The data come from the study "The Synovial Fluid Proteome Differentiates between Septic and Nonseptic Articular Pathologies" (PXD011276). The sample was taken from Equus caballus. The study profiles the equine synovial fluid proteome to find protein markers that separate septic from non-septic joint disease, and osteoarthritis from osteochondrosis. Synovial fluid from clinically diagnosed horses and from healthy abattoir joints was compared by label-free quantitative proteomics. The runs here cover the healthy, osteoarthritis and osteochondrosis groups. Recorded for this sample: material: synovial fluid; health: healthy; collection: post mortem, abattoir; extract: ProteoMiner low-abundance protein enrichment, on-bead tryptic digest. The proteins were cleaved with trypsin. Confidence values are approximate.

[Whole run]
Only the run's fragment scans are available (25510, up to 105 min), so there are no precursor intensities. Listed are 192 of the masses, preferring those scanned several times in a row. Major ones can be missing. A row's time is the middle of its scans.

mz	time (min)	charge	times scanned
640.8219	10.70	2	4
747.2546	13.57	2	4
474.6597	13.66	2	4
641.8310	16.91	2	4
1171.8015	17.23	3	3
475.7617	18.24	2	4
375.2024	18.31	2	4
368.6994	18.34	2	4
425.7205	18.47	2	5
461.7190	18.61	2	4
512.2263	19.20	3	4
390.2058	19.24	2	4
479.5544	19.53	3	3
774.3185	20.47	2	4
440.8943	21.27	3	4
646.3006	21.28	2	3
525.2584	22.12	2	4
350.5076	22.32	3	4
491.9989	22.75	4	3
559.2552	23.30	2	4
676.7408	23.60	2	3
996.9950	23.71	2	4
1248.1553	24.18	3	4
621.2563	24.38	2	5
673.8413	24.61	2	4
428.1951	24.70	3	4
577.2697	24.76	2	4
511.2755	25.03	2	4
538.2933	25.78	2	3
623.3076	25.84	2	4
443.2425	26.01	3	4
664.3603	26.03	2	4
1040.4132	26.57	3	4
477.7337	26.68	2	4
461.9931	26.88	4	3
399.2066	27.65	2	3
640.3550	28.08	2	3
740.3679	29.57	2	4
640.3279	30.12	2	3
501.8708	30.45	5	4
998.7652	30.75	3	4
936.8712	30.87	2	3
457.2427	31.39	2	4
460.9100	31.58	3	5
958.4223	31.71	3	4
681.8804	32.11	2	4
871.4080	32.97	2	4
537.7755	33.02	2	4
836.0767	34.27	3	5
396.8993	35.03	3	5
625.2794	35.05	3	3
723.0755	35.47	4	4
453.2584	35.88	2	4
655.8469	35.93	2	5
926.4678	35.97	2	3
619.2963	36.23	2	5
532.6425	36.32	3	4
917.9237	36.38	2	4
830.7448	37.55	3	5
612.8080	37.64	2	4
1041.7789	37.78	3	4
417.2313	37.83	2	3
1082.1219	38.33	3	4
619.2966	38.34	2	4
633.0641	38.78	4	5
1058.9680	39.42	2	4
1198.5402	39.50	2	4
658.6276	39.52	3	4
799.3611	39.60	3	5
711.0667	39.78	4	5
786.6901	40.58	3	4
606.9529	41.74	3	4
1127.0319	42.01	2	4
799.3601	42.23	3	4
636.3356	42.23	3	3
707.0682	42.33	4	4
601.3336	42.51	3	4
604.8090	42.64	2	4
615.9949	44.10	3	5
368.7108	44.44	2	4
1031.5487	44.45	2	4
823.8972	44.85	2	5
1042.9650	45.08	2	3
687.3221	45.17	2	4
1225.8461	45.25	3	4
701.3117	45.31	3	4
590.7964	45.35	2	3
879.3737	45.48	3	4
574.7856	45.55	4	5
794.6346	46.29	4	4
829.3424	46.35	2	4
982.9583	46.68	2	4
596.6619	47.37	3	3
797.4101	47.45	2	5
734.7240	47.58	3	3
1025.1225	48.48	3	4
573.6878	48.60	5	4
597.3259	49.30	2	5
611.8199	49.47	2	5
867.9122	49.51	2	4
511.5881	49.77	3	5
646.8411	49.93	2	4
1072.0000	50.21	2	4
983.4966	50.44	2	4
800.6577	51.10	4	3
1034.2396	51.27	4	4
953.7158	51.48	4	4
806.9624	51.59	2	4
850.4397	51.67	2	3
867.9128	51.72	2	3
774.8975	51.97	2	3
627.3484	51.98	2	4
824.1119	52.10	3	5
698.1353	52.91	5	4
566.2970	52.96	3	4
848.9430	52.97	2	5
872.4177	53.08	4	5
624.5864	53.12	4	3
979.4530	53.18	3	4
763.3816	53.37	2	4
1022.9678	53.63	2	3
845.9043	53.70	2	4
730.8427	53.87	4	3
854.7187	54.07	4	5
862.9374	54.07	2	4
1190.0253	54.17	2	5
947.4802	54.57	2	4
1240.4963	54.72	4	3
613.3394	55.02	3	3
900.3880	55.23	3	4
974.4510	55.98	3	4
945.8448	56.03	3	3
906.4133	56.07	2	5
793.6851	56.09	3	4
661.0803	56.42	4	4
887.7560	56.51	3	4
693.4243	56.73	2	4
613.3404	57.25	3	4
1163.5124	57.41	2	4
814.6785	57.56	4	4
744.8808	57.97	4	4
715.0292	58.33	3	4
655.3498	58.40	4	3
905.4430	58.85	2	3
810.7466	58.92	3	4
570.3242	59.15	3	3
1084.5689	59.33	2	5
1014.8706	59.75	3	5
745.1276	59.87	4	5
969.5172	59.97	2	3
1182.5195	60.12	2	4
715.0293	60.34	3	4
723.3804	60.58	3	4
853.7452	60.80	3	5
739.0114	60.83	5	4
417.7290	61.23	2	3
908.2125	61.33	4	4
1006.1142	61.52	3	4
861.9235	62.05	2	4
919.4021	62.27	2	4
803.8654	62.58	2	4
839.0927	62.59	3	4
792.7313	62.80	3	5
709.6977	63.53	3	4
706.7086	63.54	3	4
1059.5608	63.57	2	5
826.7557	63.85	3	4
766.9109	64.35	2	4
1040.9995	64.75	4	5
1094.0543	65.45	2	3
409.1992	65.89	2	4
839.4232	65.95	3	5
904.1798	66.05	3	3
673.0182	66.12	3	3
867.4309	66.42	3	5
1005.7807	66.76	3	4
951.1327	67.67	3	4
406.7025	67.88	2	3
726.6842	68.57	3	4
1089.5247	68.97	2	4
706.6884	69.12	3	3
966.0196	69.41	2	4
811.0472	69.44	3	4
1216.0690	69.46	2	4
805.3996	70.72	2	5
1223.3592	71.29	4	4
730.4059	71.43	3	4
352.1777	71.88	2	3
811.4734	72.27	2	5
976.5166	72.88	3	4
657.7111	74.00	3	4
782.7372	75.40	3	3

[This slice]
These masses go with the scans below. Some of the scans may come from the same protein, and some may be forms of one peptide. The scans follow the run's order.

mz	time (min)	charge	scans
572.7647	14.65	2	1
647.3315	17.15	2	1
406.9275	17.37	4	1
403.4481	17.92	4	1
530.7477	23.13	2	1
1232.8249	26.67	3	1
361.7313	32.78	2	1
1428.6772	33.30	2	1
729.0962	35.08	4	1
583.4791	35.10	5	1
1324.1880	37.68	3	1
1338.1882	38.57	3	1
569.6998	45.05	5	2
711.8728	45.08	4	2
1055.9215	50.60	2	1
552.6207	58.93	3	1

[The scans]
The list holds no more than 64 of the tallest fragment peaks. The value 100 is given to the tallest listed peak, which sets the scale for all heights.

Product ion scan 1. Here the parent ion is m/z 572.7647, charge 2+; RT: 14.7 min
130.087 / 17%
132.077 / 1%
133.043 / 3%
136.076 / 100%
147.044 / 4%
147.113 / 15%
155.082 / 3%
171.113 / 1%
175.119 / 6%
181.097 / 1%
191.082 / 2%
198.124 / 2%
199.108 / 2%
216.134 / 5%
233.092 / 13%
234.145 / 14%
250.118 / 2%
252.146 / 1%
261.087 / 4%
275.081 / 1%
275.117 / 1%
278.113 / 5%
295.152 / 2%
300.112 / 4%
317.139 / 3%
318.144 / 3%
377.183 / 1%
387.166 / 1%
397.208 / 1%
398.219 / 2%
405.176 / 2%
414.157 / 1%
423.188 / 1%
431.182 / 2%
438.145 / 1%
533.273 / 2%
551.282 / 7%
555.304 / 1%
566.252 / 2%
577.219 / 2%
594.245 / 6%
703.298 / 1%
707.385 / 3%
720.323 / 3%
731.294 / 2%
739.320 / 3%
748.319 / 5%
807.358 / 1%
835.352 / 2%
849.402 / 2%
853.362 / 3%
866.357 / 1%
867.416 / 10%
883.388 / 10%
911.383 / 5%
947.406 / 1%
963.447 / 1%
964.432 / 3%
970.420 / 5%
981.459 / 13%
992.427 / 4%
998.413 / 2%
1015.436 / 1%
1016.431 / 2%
Fragment ions:
147.113: y1 +K
234.145: y2 +S
397.208: y3 +Y
551.282: y5 +PG
707.385: y6 +R
867.416: y7 +C[Carbamidomethyl]
981.459: y8 +N
278.113: b2 +YN
438.145: b3 +C[Carbamidomethyl]
594.245: b4 +R
748.319: b6 +PG
911.383: b7 +Y
998.413: b8 +S
130.087: y1-NH3
216.134: y2-H2O
533.273: y5-H2O
849.402: y7-H2O
963.447: y8-H2O
964.432: y8-NH3
261.087: b2-NH3
577.219: b4-NH3
731.294: b6-NH3
250.118: a2
566.252: a4
720.323: a6
883.388: a7
970.420: a8
155.082: int(PG)
275.081: int(NC[Carbamidomethyl])
317.139: int(C[Carbamidomethyl]R)
318.144: int(PGY)
405.176: int(PGYS)
431.182: int(NC[Carbamidomethyl]R)
133.043: imm. C(cam)
136.076: imm. Y
Peptide call: YNC[Carbamidomethyl]RPGYSK
Assignment confidence: firm, 99%
From: Complement component 4 binding protein alpha (C4BPA, A0A3Q2HVB6)

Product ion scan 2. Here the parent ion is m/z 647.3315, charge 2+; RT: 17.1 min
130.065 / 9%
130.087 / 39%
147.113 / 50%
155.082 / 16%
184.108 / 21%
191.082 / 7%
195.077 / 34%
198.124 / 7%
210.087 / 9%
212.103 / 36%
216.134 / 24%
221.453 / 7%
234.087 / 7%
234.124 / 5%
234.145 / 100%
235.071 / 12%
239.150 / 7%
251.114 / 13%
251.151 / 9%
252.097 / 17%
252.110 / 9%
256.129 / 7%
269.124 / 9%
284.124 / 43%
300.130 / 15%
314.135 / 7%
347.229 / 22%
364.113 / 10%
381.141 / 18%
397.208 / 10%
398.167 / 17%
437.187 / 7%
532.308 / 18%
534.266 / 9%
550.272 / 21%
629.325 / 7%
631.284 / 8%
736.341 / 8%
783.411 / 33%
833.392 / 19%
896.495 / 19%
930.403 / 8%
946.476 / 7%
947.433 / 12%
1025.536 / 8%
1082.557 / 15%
Fragment ions:
147.113: y1 +K
234.145: y2 +S
347.229: y3 +I
532.308: y5 +GQ
783.411: y7 +HN
896.495: y8 +L
1025.536: y9 +E
1082.557: y10 +G
212.103: b2 +NP
269.124: b3 +G
398.167: b4 +E
947.433: b9
130.087: y1-NH3
216.134: y2-H2O
629.325: y6-NH3
195.077: b2-NH3
251.114: b3-H2O
252.097: b3-NH3
381.141: b4-NH3
631.284: b6-NH3
930.403: b9-NH3
184.108: a2
155.082: int(PG)
251.151: int(LH)
252.110: int(HN)
284.124: int(PGE)
300.130: int(NGQ)
397.208: int(PGEL)
437.187: int(HNGQ)
534.266: int(PGELH)
Peptide call: NPGELHNGQISK
Assignment confidence: firm, 99%
From: Complement component 4 binding protein alpha (C4BPA, A0A3Q2HVB6)

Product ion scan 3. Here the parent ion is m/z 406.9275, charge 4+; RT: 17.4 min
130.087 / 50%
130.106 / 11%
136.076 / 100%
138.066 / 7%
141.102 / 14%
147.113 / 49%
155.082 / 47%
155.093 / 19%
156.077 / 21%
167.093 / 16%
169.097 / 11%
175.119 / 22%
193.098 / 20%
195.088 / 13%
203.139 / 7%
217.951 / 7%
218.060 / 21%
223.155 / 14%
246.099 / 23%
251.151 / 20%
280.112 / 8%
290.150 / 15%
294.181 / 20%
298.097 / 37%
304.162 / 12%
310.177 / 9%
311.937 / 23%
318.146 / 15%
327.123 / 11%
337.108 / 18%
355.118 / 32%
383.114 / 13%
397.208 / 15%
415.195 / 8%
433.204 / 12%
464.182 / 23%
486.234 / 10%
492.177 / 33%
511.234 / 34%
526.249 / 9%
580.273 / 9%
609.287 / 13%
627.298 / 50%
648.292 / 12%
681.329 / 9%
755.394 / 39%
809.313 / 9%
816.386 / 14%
Fragment ions:
147.113: y1 +K
294.181: y2 +F
511.234: y4 +GC[Carbamidomethyl]
648.292: y5 +H
816.386: y7 +PA
298.097: b2 +HC[Carbamidomethyl]
355.118: b3 +G
492.177: b4 +H
809.313: b7 +PGY
130.087: y1-NH3
337.108: b3-H2O
327.123: a3
464.182: a4
141.102: int(PA-CO)
155.082: int(PG)
167.093: int(GH-CO)
169.097: int(PA)
195.088: int(GH)
218.060: int(C[Carbamidomethyl]G)
318.146: int(PGY)
415.195: int(PGYP)
486.234: int(PGYPA)
136.076: imm. Y
Peptide call: HC[Carbamidomethyl]GHPGYPAHGC[Carbamidomethyl]FK
Assignment confidence: firm, 99%
From: Complement component 4 binding protein alpha (C4BPA, A0A3Q2HVB6)

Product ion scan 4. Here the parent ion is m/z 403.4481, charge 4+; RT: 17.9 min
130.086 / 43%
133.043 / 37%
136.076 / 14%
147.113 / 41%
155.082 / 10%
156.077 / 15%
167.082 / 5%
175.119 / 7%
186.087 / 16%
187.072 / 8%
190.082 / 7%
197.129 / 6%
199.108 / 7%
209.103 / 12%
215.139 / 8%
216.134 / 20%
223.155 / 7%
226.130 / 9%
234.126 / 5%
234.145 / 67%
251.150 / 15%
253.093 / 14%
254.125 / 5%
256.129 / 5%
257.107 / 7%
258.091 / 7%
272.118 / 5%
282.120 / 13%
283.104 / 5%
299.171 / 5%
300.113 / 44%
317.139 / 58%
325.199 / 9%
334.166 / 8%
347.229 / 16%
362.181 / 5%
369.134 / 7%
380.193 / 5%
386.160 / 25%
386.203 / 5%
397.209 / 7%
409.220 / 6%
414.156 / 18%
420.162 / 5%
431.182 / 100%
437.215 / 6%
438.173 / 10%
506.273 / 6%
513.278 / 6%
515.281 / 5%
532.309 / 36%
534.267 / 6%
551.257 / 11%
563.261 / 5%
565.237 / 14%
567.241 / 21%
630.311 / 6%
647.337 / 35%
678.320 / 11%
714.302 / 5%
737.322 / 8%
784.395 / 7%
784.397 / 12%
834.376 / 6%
Compared with scan 2, the neutral mass is about 317.11 Da heavier. The peaks in common include scan 2's y1, y2, y3 and y5.
Fragment ions:
147.113: y1 +K
234.145: y2 +S
347.229: y3 +I
532.309: y5 +GQ
647.337: y6 +N[Deamidated]
784.395: y7 +H
317.139: b2 +C[Carbamidomethyl]R
431.182: b3 +N
714.302: b6 +PGE
130.086: y1-NH3
216.134: y2-H2O
515.281: y5-NH3
630.311: y6-NH3
300.113: b2-NH3
414.156: b3-NH3
567.241: b5-H2O
133.043: a1
155.082: int(PG)
186.087: int(GQ)
187.072: int(GE)
223.155: int(LH-CO)
251.150: int(LH)
253.093: int(HN[Deamidated])
299.171: int(GQI)
362.181: int(ELH-H2O)
380.193: int(ELH)
386.203: int(GQIS)
397.209: int(PGEL)
437.215: int(GELH)
438.173: int(HN[Deamidated]GQ)
534.267: int(PGELH)
Peptide call: C[Carbamidomethyl]RNPGELHN[Deamidated]GQISK
Assignment confidence: firm, 99%
From: Complement component 4 binding protein alpha (C4BPA, A0A3Q2HVB6)

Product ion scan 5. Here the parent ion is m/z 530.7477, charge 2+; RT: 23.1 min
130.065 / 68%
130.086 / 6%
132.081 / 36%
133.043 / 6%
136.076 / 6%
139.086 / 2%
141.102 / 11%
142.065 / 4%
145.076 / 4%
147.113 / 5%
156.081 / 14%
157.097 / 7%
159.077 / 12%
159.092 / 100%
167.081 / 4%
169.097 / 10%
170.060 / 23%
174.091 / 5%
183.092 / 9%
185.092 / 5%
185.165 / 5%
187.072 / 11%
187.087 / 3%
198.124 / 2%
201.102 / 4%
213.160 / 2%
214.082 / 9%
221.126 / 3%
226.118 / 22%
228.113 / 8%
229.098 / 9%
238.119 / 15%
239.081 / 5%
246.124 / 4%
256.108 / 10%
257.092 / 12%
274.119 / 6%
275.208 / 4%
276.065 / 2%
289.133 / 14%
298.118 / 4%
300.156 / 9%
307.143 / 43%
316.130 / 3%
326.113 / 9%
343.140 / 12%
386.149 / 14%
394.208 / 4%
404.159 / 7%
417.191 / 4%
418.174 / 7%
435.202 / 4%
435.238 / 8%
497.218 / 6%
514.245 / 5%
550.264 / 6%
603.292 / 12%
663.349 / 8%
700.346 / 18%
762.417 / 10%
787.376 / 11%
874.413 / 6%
Fragment ions:
147.113: y1 +K
307.143: y2 +C[Carbamidomethyl]
435.202: y3 +Q
603.292: y5 +AP
700.346: y6 +P
787.376: y7 +S
874.413: y8 +S
274.119: b2 +WS
130.086: y1-NH3
289.133: y2-H2O
417.191: y3-H2O
418.174: y3-NH3
514.245: y4-H2O
256.108: b2-H2O
343.140: b3-H2O
246.124: a2
386.149: int(PQC[Carbamidomethyl])
394.208: int(PAPQ)
133.043: imm. C(cam)
159.092: imm. W
Peptide call: WSSPAPQC[Carbamidomethyl]K
Assignment confidence: firm, 99%
From: Complement component 4 binding protein alpha (C4BPA, A0A3Q2HVB6)
Apparently also in the isolation window: DAIVLDC[Carbamidomethyl]KK/2 at m/z 531.29, with b2 187.072, y2 275.208, b3 300.156, y3 435.238, y4 550.264, y5 663.349, y6 762.417

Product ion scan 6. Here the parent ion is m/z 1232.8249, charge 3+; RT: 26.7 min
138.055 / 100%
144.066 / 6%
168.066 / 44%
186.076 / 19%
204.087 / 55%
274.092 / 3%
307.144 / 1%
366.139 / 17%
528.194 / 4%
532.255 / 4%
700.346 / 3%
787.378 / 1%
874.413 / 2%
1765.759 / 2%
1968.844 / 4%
Fragment ions:
307.144: y2 +C[Carbamidomethyl]K
532.255: y4 +PQ
700.346: y6 +PA
787.378: y7 +S
874.413: y8 +S
138.055: HexNAc fragment oxonium
144.066: HexNAc fragment oxonium
168.066: HexNAc-2H2O oxonium
186.076: HexNAc-H2O oxonium
204.087: HexNAc oxonium
366.139: HexHexNAc oxonium
528.194: Hex2HexNAc oxonium
1765.759: Y0
1968.844: Y1
Peptide call: LSC[Carbamidomethyl]NSSGWSSPAPQC[Carbamidomethyl]K plus an N-glycan near 1931 Da; its composition is open
Assignment confidence: good, 90%
From: Complement component 4 binding protein alpha (C4BPA, A0A3Q2HVB6)

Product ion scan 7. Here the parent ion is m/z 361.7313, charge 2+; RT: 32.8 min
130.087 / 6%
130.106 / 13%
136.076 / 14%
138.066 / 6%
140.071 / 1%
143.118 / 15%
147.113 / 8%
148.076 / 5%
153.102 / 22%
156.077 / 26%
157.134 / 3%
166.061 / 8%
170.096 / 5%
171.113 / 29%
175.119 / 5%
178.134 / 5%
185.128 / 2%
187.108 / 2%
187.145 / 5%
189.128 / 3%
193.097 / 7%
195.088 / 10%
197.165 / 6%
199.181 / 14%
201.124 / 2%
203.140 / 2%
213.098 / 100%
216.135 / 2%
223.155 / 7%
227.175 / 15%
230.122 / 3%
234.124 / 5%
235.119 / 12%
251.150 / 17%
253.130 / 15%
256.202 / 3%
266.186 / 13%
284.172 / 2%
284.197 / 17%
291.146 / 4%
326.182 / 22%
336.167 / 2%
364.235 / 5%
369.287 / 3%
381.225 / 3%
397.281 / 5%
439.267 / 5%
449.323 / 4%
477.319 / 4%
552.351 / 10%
Fragment ions: no assignments
Peptide call: not identified

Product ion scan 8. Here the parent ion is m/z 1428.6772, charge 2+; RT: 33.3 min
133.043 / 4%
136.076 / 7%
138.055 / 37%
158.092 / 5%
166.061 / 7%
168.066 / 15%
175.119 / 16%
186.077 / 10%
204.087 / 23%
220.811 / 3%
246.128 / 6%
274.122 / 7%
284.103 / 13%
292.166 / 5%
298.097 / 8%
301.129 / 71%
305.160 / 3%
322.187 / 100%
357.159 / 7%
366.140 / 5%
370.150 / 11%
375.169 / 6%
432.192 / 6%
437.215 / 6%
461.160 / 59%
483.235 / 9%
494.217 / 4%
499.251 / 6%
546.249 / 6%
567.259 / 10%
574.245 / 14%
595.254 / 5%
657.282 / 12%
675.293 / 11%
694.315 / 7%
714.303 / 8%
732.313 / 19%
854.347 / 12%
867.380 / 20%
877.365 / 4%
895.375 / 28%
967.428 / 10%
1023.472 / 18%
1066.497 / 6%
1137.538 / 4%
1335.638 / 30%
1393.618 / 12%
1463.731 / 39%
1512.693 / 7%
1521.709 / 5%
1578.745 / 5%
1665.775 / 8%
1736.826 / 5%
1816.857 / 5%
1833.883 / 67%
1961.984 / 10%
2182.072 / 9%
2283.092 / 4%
Fragment ions:
175.119: y1 +R
322.187: y2 +F
437.215: y3 +D
694.315: y5 +QE
854.347: y6 +C[Carbamidomethyl]
967.428: y7 +I
1066.497: y8 +V
1137.538: y9 +A
1335.638: y11 +PT
1463.731: y12 +K
1578.745: y13 +D
1665.775: y14 +S
1736.826: y15 +A
1833.883: y16 +P
1961.984: y17 +K
2182.072: y19 +GY
2283.092: y20 +T
301.129: b2 +YH
461.160: b3 +C[Carbamidomethyl]
574.245: b4 +L
675.293: b5 +T
732.313: b6 +G
895.375: b7 +Y
1023.472: b8 +K
1393.618: b12
1521.709: b13 +K
158.092: y1-NH3
305.160: y2-NH3
1816.857: y16-NH3
657.282: b5-H2O
714.303: b6-H2O
877.365: b7-H2O
546.249: a4
867.380: a7
246.128: int(C[Carbamidomethyl]L-CO)
274.122: int(C[Carbamidomethyl]L)
292.166: int(YK)
298.097: int(HC[Carbamidomethyl])
357.159: int(C[Carbamidomethyl]LT-H2O)
375.169: int(C[Carbamidomethyl]LT)
432.192: int(C[Carbamidomethyl]LTG)
499.251: int(PASDK)
133.043: imm. C(cam)
136.076: imm. Y
Peptide call: YHC[Carbamidomethyl]LTGYKPASDKPTAVIC[Carbamidomethyl]QEDFR
Assignment confidence: firm, 99%
From: Complement component 4 binding protein alpha (C4BPA, A0A3Q2HVB6)

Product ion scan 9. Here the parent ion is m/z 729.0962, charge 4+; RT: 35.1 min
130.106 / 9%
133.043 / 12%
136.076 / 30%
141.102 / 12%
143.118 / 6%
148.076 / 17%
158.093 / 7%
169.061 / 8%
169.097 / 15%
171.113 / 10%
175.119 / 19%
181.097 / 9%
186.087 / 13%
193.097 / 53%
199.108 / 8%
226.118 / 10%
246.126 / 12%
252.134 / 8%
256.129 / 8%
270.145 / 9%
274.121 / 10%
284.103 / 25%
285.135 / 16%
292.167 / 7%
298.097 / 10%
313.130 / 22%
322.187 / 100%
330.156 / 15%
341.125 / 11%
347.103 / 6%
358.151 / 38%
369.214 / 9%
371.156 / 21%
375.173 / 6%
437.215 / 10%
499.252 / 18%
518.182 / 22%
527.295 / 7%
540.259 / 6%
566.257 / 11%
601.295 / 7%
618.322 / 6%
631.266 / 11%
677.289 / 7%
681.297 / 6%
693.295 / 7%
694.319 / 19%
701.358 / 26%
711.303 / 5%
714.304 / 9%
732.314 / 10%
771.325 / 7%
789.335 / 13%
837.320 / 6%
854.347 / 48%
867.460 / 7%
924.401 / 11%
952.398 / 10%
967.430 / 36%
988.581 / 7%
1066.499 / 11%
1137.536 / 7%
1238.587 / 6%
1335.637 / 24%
Against scan 8, this peptide measures about 57.02 Da heavier. Recurring here: that scan's y1, y2, y3, y5, y6, y7, y8 and y9. Moved by the same mass: that scan's b2 to 358.151, b3 to 518.182, b4 to 631.266, b5 to 732.314, b6 to 789.335.
Fragment ions:
175.119: y1 +R
322.187: y2 +F
437.215: y3 +D
566.257: y4 +E
694.319: y5 +Q
854.347: y6 +C[Carbamidomethyl]
967.430: y7 +I
1066.499: y8 +V
1137.536: y9 +A
1238.587: y10 +T
358.151: b2 +[Carbamidomethyl]-YH
518.182: b3 +C[Carbamidomethyl]
631.266: b4 +L
732.314: b5 +T
789.335: b6 +G
952.398: b7 +Y
158.093: y1-NH3
677.289: y5-NH3
837.320: y6-NH3
714.304: b5-H2O
771.325: b6-H2O
193.097: a1
330.156: a2
924.401: a7
141.102: int(PA-CO)
143.118: int(AV-CO)
169.097: int(PA)
171.113: int(AV)
181.097: int(PT-H2O)
199.108: int(PT)
246.126: int(C[Carbamidomethyl]L-CO)
252.134: int(PTA-H2O)
256.129: int(PAS)
270.145: int(PTA)
274.121: int(C[Carbamidomethyl]L)
292.167: int(YK)
298.097: int(HC[Carbamidomethyl])
369.214: int(PTAV)
371.156: int(PASD)
375.173: int(C[Carbamidomethyl]LT)
499.252: int(PASDK)
133.043: imm. C(cam)
136.076: imm. Y
Peptide call: [Carbamidomethyl]-YHC[Carbamidomethyl]LTGYKPASDKPTAVIC[Carbamidomethyl]QEDFR
Assignment confidence: fair, 70%
Also possible: YH[Carbamidomethyl]C[Carbamidomethyl]LTGYKPASDKPTAVIC[Carbamidomethyl]QEDFR [speculative, 5%]
Localization is not certain.
From: Complement component 4 binding protein alpha (C4BPA, A0A3Q2HVB6), if the peptide is right

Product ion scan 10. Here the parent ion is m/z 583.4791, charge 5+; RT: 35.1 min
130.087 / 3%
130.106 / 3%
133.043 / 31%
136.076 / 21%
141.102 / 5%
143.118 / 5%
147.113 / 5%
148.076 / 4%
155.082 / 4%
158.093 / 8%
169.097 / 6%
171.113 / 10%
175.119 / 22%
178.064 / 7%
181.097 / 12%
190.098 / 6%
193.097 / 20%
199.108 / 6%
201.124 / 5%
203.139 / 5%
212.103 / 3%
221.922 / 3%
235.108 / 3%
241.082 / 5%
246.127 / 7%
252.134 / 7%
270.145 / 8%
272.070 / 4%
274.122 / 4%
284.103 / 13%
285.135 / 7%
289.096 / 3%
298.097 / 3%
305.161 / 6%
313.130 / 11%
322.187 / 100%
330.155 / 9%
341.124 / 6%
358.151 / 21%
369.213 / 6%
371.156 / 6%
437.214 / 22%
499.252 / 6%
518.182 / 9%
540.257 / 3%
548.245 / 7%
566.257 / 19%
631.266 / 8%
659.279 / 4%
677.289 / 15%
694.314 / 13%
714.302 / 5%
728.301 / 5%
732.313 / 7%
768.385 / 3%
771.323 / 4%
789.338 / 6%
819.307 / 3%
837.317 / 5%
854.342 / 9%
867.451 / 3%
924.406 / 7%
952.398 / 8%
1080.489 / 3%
Compared with scan 8, the neutral mass is about 57.02 Da heavier. Recurring here: scan 8's y1, y2, y3, y5 and y6. Shifted by that mass: that scan's b2 to 358.151, b3 to 518.182, b4 to 631.266, b5 to 732.313, b6 to 789.338.
Fragment ions:
175.119: y1 +R
322.187: y2 +F
437.214: y3 +D
566.257: y4 +E
694.314: y5 +Q
854.342: y6 +C[Carbamidomethyl]
358.151: b2 +[Carbamidomethyl]-YH
518.182: b3 +C[Carbamidomethyl]
631.266: b4 +L
732.313: b5 +T
789.338: b6 +G
952.398: b7 +Y
1080.489: b8 +K
158.093: y1-NH3
305.161: y2-NH3
548.245: y4-H2O
677.289: y5-NH3
837.317: y6-NH3
714.302: b5-H2O
771.323: b6-H2O
193.097: a1
330.155: a2
924.406: a7
141.102: int(PA-CO)
143.118: int(AV-CO)
169.097: int(PA)
171.113: int(AV)
181.097: int(PT-H2O)
199.108: int(PT)
246.127: int(C[Carbamidomethyl]L-CO)
252.134: int(PTA-H2O)
270.145: int(PTA)
274.122: int(C[Carbamidomethyl]L)
289.096: int(C[Carbamidomethyl]Q)
298.097: int(HC[Carbamidomethyl])
369.213: int(PTAV)
371.156: int(PASD)
499.252: int(PASDK)
133.043: imm. C(cam)
136.076: imm. Y
Peptide call: [Carbamidomethyl]-YHC[Carbamidomethyl]LTGYKPASDKPTAVIC[Carbamidomethyl]QEDFR
Assignment confidence: fair, 70%
From: Complement component 4 binding protein alpha (C4BPA, A0A3Q2HVB6), if the peptide is right

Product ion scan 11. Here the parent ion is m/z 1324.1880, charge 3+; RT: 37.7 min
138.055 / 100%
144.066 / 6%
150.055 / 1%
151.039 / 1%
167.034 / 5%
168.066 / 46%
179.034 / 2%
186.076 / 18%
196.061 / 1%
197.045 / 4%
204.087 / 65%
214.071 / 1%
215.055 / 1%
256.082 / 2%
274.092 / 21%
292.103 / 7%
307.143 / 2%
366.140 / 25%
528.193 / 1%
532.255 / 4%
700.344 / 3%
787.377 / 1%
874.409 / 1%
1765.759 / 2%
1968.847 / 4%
Fragment ions:
307.143: y2 +C[Carbamidomethyl]K
532.255: y4 +PQ
700.344: y6 +PA
787.377: y7 +S
874.409: y8 +S
138.055: HexNAc fragment oxonium
144.066: HexNAc fragment oxonium
168.066: HexNAc-2H2O oxonium
186.076: HexNAc-H2O oxonium
204.087: HexNAc oxonium
274.092: NeuAc-H2O oxonium
292.103: NeuAc oxonium
366.140: HexHexNAc oxonium
528.193: Hex2HexNAc oxonium
1765.759: Y0
1968.847: Y1
Peptide call: LSC[Carbamidomethyl]N[Glycan:HexNAc4Hex5NeuAc2]SSGWSSPAPQC[Carbamidomethyl]K
Assignment confidence: good, 90%
From: Complement component 4 binding protein alpha (C4BPA, A0A3Q2HVB6)

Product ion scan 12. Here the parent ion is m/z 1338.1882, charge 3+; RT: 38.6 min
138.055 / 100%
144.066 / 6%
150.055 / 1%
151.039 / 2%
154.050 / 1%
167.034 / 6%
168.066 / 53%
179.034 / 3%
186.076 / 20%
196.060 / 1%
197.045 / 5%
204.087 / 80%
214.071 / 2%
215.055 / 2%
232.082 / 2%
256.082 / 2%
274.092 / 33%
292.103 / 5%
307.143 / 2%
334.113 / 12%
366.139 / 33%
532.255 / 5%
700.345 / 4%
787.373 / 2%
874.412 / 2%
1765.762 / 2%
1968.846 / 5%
Fragment ions:
307.143: y2 +C[Carbamidomethyl]K
532.255: y4 +PQ
700.345: y6 +PA
787.373: y7 +S
874.412: y8 +S
138.055: HexNAc fragment oxonium
144.066: HexNAc fragment oxonium
168.066: HexNAc-2H2O oxonium
186.076: HexNAc-H2O oxonium
204.087: HexNAc oxonium
274.092: NeuAc-H2O oxonium
292.103: NeuAc oxonium
366.139: HexHexNAc oxonium
1765.762: Y0
1968.846: Y1
Peptide call: LSC[Carbamidomethyl]N[Glycan:HexNAc5Hex4NeuAc2]SSGWSSPAPQC[Carbamidomethyl]K as its M+1 isotope
Assignment confidence: good, 90%
From: Complement component 4 binding protein alpha (C4BPA, A0A3Q2HVB6)

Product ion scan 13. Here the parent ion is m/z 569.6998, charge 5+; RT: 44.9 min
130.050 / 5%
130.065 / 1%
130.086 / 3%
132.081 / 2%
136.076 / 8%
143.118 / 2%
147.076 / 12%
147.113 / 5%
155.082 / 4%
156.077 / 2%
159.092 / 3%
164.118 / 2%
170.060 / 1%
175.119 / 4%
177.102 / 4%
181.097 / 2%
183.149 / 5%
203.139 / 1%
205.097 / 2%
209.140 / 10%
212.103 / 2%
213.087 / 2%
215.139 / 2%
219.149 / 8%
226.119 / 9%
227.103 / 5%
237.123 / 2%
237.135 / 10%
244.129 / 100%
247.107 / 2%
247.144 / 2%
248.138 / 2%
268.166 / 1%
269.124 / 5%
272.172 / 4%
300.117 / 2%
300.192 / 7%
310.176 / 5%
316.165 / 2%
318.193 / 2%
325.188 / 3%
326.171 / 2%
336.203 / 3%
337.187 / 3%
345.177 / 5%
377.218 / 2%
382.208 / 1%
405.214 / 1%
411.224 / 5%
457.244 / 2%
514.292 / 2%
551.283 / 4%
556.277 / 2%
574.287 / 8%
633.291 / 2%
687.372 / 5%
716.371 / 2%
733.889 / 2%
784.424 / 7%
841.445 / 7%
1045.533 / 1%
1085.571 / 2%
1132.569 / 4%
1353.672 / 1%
Fragment ions:
147.113: y1 +K
310.176: y2 +Y
411.224: y3 +T
574.287: y4 +Y
687.372: y5 +L
784.424: y6 +P
841.445: y7 +G
1045.533: y9 +GF
1132.569: y10 +S
237.135: b2 +HV
336.203: b3 +V
633.291: b5 +C[Carbamidomethyl]H
1085.571: b9
733.889: b13 2+
130.086: y1-NH3
147.076: y2-NH3 2+
556.277: y4-H2O
318.193: b3-H2O
209.140: a2
226.119: int(VSG-H2O)
244.129: int(VSG)
268.166: int(GPL)
269.124: int(PNG)
325.188: int(PQV)
382.208: int(PNGI)
136.076: imm. Y
Peptide call: HVVC[Carbamidomethyl]HKPQVPNGIFVSGFGPLYTYK
Assignment confidence: firm, 99%
From: Complement component 4 binding protein alpha (C4BPA, A0A3Q2HVB6)

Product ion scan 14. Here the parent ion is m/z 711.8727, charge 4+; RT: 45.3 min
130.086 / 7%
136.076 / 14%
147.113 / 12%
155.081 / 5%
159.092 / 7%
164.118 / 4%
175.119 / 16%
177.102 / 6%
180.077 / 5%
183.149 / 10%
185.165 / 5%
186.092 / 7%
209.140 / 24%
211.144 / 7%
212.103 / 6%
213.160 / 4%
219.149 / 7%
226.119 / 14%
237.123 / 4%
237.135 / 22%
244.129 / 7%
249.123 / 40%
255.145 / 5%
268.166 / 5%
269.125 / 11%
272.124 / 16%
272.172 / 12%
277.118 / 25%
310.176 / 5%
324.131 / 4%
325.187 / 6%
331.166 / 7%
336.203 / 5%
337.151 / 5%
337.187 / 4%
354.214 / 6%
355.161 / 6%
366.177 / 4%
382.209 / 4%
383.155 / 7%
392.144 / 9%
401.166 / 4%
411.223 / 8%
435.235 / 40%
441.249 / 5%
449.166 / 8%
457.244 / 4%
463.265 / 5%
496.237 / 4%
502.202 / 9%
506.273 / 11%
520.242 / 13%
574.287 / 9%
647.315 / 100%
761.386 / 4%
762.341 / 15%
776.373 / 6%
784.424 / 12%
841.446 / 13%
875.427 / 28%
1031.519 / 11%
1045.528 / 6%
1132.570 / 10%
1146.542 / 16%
The same neutral mass as scan 13, in a different charge state and at about the same time. Recurring here: that scan's y1, y2, y3, y4, y6, y7, y9 and y10.
Fragment ions:
147.113: y1 +K
310.176: y2 +Y
411.223: y3 +T
574.287: y4 +Y
784.424: y6 +PL
841.446: y7 +G
1045.528: y9 +GF
1132.570: y10 +S
237.135: b2 +HV
336.203: b3 +V
496.237: b4 +C[Carbamidomethyl]
761.386: b6 +HK
130.086: y1-NH3
209.140: a2
226.119: int(VSG-H2O)
244.129: int(VSG)
268.166: int(GPL)
269.125: int(PNG)
325.187: int(PQV)
354.214: int(KPQ)
382.209: int(PNGI)
136.076: imm. Y
Peptide call: HVVC[Carbamidomethyl]HKPQVPNGIFVSGFGPLYTYK
Assignment confidence: firm, 99%
From: Complement component 4 binding protein alpha (C4BPA, A0A3Q2HVB6)
Apparently also in the isolation window: FEDGVLDPDYPR/2 at m/z 711.83, with y1 175.119, y2 272.172, b2 277.118, b3 392.144, y3 435.235, b4 449.166, y5 647.315, y6 762.341, y7 875.427, y9 1031.519, y10 1146.542

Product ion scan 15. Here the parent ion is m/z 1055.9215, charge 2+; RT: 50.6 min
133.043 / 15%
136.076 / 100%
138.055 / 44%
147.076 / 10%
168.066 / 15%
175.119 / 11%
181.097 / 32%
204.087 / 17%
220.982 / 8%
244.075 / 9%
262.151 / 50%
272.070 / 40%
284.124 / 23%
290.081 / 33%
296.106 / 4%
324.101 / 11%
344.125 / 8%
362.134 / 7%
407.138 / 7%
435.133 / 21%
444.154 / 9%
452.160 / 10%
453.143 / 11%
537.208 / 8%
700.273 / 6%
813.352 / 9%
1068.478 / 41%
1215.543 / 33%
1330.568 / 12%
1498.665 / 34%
Fragment ions:
175.119: y1 +R
262.151: y2 +S
537.208: y4 +C[Carbamidomethyl]D
700.273: y5 +Y
813.352: y6 +L
1068.478: y9 +PSA
1215.543: y10 +F
1330.568: y11 +D
1498.665: y13 +PA
290.081: b2 +EC[Carbamidomethyl]
453.143: b3 +Y
272.070: b2-H2O
435.133: b3-H2O
284.124: int(PAD)
296.106: int(C[Carbamidomethyl]Y-CO)
324.101: int(C[Carbamidomethyl]Y)
444.154: int(C[Carbamidomethyl]PAD)
133.043: imm. C(cam)
136.076: imm. Y
Peptide call: EC[Carbamidomethyl]YC[Carbamidomethyl]PADFPSALYC[Carbamidomethyl]DSR
Assignment confidence: firm, 99%
From: Proline and arginine rich end leucine rich repeat protein (PRELP, A0A5F5PMQ1)

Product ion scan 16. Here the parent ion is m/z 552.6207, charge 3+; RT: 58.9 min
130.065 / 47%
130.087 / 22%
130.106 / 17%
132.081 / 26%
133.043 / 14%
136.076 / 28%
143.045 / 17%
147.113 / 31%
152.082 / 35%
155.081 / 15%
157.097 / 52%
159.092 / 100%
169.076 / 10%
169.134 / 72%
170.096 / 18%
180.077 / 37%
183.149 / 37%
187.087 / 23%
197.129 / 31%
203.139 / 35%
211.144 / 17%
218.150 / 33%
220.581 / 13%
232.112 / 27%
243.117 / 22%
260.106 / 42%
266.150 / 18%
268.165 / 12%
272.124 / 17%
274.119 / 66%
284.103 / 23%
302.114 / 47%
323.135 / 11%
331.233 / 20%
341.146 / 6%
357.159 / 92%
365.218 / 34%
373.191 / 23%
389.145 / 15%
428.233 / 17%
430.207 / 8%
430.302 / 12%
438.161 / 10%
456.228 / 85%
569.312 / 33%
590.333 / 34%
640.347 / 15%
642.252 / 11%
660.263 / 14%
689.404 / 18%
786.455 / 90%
Fragment ions:
147.113: y1 +K
218.150: y2 +A
331.233: y3 +I
430.302: y4 +V
590.333: y5 +C[Carbamidomethyl]
689.404: y6 +V
786.455: y7 +P
157.097: b2 +GV
272.124: b3 +D
660.263: b6 +WSD
130.087: y1-NH3
642.252: b6-H2O
357.159: int(PVC[Carbamidomethyl])
373.191: int(C[Carbamidomethyl]VI)
389.145: int(DWS)
456.228: int(PVC[Carbamidomethyl]V)
569.312: int(PVC[Carbamidomethyl]VI)
640.347: int(PVC[Carbamidomethyl]VIA)
133.043: imm. C(cam)
159.092: imm. W
Peptide call: GVDWSDPLPVC[Carbamidomethyl]VIAK
Assignment confidence: firm, 99%
From: Complement component 4 binding protein alpha (C4BPA, A0A3Q2HVB6)

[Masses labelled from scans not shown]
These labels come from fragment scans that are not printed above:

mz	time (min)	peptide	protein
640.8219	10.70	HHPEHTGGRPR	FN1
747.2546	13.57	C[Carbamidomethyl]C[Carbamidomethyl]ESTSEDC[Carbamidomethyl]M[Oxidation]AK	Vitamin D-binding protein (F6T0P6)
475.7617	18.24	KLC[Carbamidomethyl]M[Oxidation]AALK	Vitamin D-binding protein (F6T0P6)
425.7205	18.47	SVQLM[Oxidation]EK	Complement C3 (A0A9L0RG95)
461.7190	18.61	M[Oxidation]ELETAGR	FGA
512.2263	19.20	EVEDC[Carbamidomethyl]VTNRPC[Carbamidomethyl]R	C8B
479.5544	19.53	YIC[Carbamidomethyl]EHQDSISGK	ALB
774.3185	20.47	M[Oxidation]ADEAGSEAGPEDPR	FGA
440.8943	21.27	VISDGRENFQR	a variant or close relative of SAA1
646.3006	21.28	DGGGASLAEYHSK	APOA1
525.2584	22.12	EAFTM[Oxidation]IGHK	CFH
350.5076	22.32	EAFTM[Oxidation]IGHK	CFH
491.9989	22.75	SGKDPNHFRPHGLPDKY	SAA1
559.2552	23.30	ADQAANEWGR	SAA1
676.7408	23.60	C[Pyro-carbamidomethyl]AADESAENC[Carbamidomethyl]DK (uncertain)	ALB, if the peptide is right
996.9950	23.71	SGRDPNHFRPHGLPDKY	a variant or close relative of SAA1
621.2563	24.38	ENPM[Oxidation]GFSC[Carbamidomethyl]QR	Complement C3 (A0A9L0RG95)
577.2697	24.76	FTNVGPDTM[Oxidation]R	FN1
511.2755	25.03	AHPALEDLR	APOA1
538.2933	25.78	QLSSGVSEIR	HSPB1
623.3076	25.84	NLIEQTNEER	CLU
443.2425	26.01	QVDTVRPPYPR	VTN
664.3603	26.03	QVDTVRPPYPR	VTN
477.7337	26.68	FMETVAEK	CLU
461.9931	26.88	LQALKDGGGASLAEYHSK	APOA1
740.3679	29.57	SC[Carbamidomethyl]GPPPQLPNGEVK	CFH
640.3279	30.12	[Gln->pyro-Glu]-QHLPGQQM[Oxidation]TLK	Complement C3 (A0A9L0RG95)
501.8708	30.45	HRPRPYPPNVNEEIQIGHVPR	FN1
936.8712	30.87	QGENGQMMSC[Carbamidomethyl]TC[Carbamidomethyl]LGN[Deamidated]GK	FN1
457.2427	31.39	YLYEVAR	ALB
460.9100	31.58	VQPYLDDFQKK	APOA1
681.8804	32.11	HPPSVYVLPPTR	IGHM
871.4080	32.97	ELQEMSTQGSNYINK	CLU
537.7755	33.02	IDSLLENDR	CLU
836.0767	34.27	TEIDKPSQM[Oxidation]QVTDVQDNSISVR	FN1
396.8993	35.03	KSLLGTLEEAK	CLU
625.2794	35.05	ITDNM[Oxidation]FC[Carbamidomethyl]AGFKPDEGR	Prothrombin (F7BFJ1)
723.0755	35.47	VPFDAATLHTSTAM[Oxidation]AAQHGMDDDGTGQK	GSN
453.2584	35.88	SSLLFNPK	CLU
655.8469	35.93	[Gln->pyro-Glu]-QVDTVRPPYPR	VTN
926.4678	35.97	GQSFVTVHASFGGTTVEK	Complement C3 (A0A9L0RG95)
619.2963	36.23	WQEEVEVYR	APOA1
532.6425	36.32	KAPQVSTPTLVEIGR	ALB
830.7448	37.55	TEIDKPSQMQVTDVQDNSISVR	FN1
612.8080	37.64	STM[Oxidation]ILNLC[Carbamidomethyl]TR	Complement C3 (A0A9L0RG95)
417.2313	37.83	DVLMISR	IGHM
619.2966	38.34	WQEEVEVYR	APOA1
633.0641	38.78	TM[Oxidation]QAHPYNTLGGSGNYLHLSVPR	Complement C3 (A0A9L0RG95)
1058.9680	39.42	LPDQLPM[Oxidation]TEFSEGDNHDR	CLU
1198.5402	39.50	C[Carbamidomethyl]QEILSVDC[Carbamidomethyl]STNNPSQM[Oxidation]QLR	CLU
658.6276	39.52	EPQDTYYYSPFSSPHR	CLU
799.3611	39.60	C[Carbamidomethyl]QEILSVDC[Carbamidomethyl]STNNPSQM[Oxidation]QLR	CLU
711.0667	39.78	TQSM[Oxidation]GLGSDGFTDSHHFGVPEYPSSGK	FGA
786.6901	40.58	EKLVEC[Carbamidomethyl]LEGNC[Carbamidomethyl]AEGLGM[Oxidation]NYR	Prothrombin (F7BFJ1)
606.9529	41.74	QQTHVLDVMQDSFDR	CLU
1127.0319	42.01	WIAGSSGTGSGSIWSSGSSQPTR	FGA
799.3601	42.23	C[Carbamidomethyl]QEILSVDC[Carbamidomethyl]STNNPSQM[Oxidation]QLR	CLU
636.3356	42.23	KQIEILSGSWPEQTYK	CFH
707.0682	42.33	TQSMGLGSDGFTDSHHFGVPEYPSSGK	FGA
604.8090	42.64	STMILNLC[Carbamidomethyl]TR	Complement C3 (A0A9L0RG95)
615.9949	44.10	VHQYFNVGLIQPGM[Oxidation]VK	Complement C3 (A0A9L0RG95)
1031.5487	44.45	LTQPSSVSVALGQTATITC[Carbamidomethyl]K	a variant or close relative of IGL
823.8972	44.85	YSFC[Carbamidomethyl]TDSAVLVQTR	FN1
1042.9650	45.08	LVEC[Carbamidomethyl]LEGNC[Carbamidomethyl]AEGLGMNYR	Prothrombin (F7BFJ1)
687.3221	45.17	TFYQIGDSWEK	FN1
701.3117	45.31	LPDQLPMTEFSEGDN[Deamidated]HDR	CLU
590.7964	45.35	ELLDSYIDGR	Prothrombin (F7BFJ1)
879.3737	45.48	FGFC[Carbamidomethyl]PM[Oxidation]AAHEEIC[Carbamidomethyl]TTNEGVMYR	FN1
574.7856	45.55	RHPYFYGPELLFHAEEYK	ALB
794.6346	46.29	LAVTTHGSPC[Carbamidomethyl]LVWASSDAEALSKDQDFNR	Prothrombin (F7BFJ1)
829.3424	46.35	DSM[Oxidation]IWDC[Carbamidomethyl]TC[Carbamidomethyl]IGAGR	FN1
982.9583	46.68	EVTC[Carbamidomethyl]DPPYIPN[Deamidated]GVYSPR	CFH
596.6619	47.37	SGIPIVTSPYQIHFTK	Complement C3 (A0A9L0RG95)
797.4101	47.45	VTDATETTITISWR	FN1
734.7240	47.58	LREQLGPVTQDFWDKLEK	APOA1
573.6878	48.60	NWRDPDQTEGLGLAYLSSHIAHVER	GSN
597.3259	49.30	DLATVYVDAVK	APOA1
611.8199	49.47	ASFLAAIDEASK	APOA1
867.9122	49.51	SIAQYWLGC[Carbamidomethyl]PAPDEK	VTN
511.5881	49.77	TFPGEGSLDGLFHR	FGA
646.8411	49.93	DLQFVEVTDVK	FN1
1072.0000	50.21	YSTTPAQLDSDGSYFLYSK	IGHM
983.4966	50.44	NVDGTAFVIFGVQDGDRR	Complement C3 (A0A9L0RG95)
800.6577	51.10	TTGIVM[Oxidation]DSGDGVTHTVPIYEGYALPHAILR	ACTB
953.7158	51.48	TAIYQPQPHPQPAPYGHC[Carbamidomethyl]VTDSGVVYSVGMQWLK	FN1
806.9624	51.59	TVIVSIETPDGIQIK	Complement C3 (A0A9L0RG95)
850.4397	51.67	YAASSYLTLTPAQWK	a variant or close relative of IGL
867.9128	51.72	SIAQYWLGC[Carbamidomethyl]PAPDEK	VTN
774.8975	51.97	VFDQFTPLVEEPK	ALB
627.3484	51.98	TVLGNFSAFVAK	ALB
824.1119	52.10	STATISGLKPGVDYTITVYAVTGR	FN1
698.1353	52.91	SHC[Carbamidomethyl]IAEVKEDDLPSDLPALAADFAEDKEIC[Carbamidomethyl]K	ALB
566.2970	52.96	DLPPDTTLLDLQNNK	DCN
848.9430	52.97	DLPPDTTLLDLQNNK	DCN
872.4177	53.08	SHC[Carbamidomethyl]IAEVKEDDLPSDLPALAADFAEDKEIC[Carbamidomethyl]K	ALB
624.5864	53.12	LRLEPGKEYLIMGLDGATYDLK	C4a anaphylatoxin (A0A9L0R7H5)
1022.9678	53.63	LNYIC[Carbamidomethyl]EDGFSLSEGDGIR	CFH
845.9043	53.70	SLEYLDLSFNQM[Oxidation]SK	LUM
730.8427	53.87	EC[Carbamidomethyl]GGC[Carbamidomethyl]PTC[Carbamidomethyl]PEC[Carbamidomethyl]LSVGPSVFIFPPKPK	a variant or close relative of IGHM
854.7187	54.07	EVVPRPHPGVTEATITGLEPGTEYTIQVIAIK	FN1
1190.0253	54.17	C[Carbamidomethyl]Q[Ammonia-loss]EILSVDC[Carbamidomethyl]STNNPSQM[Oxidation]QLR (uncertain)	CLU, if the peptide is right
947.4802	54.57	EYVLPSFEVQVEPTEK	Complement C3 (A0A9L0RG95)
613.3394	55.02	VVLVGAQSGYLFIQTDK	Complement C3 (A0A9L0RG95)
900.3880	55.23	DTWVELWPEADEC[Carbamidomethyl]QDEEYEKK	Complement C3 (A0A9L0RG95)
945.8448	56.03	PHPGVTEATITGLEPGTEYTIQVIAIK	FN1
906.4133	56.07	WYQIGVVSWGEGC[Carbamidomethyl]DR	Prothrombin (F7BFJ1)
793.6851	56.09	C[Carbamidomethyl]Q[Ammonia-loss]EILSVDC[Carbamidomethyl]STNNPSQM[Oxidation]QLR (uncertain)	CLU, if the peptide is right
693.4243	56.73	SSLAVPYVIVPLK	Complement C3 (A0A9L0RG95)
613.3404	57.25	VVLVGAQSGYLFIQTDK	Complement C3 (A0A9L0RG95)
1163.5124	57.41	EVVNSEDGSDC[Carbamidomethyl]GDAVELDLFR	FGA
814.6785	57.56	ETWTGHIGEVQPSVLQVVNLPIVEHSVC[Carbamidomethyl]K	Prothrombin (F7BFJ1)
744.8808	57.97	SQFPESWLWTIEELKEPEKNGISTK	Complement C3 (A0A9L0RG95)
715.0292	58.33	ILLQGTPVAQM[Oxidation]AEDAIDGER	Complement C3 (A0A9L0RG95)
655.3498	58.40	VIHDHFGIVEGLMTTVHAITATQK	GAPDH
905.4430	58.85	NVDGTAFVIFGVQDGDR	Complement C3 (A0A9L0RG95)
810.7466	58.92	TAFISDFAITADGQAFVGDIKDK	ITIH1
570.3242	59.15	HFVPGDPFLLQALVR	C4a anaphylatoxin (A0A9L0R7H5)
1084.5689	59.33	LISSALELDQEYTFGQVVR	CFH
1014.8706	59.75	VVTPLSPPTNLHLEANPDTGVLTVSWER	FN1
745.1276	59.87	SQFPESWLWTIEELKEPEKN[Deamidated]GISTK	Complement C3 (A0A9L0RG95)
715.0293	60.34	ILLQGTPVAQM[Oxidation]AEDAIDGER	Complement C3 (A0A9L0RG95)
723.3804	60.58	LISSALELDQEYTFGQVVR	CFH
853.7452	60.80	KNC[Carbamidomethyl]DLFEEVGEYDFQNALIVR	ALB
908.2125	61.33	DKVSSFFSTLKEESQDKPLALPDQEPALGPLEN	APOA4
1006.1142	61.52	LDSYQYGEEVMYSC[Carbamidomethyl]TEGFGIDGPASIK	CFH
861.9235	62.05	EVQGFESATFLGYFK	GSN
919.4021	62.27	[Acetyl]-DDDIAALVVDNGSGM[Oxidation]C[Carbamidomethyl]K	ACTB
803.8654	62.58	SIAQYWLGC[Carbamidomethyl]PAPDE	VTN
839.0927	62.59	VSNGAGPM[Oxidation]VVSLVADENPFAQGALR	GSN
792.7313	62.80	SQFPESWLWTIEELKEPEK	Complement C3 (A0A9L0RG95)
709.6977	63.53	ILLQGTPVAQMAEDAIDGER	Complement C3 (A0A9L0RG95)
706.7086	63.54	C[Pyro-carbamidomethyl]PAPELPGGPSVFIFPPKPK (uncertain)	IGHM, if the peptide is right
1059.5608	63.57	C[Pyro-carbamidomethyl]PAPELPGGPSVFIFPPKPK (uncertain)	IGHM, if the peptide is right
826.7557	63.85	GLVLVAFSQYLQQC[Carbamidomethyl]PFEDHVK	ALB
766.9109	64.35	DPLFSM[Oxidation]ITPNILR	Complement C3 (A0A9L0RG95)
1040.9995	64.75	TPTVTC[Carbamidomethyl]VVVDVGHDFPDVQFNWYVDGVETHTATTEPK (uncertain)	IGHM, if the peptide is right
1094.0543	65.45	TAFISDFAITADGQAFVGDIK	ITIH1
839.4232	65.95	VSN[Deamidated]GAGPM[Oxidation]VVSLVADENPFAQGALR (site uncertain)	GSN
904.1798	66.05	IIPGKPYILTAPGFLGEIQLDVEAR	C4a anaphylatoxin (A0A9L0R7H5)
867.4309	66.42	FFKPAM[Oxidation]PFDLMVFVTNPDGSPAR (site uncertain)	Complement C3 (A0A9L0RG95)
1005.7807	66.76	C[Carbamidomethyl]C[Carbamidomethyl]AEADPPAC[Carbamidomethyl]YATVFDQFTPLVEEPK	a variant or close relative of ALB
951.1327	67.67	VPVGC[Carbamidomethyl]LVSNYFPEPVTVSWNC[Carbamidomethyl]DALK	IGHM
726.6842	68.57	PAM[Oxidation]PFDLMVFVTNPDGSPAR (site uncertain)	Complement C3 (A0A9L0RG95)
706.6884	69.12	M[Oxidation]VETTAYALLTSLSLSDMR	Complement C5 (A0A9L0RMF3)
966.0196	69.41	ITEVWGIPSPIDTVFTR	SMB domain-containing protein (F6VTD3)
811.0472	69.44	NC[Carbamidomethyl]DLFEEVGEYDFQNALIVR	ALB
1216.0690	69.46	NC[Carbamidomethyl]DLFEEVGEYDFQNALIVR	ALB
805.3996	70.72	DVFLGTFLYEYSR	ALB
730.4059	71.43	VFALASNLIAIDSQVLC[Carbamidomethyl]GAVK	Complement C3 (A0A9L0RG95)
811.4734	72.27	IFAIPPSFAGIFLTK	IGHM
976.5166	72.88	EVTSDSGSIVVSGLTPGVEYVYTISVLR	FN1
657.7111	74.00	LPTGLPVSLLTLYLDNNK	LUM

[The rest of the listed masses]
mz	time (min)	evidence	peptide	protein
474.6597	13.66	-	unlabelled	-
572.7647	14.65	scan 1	YNC[Carbamidomethyl]RPGYSK	C4BPA
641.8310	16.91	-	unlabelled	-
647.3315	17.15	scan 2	NPGELHNGQISK	C4BPA
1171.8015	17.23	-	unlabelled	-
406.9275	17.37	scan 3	HC[Carbamidomethyl]GHPGYPAHGC[Carbamidomethyl]FK	C4BPA
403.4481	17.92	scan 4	C[Carbamidomethyl]RNPGELHN[Deamidated]GQISK	C4BPA
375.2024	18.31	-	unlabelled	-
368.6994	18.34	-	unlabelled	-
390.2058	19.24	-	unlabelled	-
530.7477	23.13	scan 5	WSSPAPQC[Carbamidomethyl]K	C4BPA
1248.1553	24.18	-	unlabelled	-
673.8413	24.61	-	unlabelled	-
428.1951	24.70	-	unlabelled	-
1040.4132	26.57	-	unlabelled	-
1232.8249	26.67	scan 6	LSC[Carbamidomethyl]NSSGWSSPAPQC[Carbamidomethyl]K, glycosylated (about 1931 Da of glycan, composition uncertain)	C4BPA
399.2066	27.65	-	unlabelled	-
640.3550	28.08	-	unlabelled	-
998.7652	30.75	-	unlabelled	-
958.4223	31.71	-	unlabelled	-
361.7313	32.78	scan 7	unlabelled	-
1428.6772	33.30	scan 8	YHC[Carbamidomethyl]LTGYKPASDKPTAVIC[Carbamidomethyl]QEDFR	C4BPA
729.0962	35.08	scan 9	[Carbamidomethyl]-YHC[Carbamidomethyl]LTGYKPASDKPTAVIC[Carbamidomethyl]QEDFR (uncertain)	C4BPA, if the peptide is right
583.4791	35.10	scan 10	[Carbamidomethyl]-YHC[Carbamidomethyl]LTGYKPASDKPTAVIC[Carbamidomethyl]QEDFR (uncertain)	C4BPA, if the peptide is right
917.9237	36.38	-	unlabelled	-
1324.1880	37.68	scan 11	LSC[Carbamidomethyl]N[Glycan:HexNAc4Hex5NeuAc2]SSGWSSPAPQC[Carbamidomethyl]K	C4BPA
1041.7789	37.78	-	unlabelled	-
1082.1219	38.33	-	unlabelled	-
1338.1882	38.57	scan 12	LSC[Carbamidomethyl]N[Glycan:HexNAc5Hex4NeuAc2]SSGWSSPAPQC[Carbamidomethyl]K as its M+1 isotope	C4BPA
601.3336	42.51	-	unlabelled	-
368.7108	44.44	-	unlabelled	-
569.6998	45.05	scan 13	HVVC[Carbamidomethyl]HKPQVPNGIFVSGFGPLYTYK	C4BPA
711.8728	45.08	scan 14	HVVC[Carbamidomethyl]HKPQVPNGIFVSGFGPLYTYK	C4BPA
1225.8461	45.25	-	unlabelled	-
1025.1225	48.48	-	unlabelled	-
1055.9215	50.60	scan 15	EC[Carbamidomethyl]YC[Carbamidomethyl]PADFPSALYC[Carbamidomethyl]DSR	PRELP
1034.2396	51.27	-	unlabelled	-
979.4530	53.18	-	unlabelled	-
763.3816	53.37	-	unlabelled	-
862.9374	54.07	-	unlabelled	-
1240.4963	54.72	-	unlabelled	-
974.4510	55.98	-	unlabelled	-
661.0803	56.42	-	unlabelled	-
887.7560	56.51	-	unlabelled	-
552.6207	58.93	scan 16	GVDWSDPLPVC[Carbamidomethyl]VIAK	C4BPA
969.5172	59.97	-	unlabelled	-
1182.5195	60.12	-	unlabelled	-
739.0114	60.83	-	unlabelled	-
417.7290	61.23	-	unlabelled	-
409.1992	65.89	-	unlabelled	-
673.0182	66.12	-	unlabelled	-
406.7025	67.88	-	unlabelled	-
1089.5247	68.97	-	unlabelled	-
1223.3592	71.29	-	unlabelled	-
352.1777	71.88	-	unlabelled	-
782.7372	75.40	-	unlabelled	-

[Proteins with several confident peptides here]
- Scans 1, 2, 3, 4, 5, 6, 8, 11, 12, 13, 14 and 16: 9 peptides of Complement component 4 binding protein alpha (C4BPA, A0A3Q2HVB6). These scans cover residues 80-93, 197-205, 231-244, 277-291, 354-378, 450-473 and 583-598 of its 714 residues. Scans 9 and 10 may belong here too.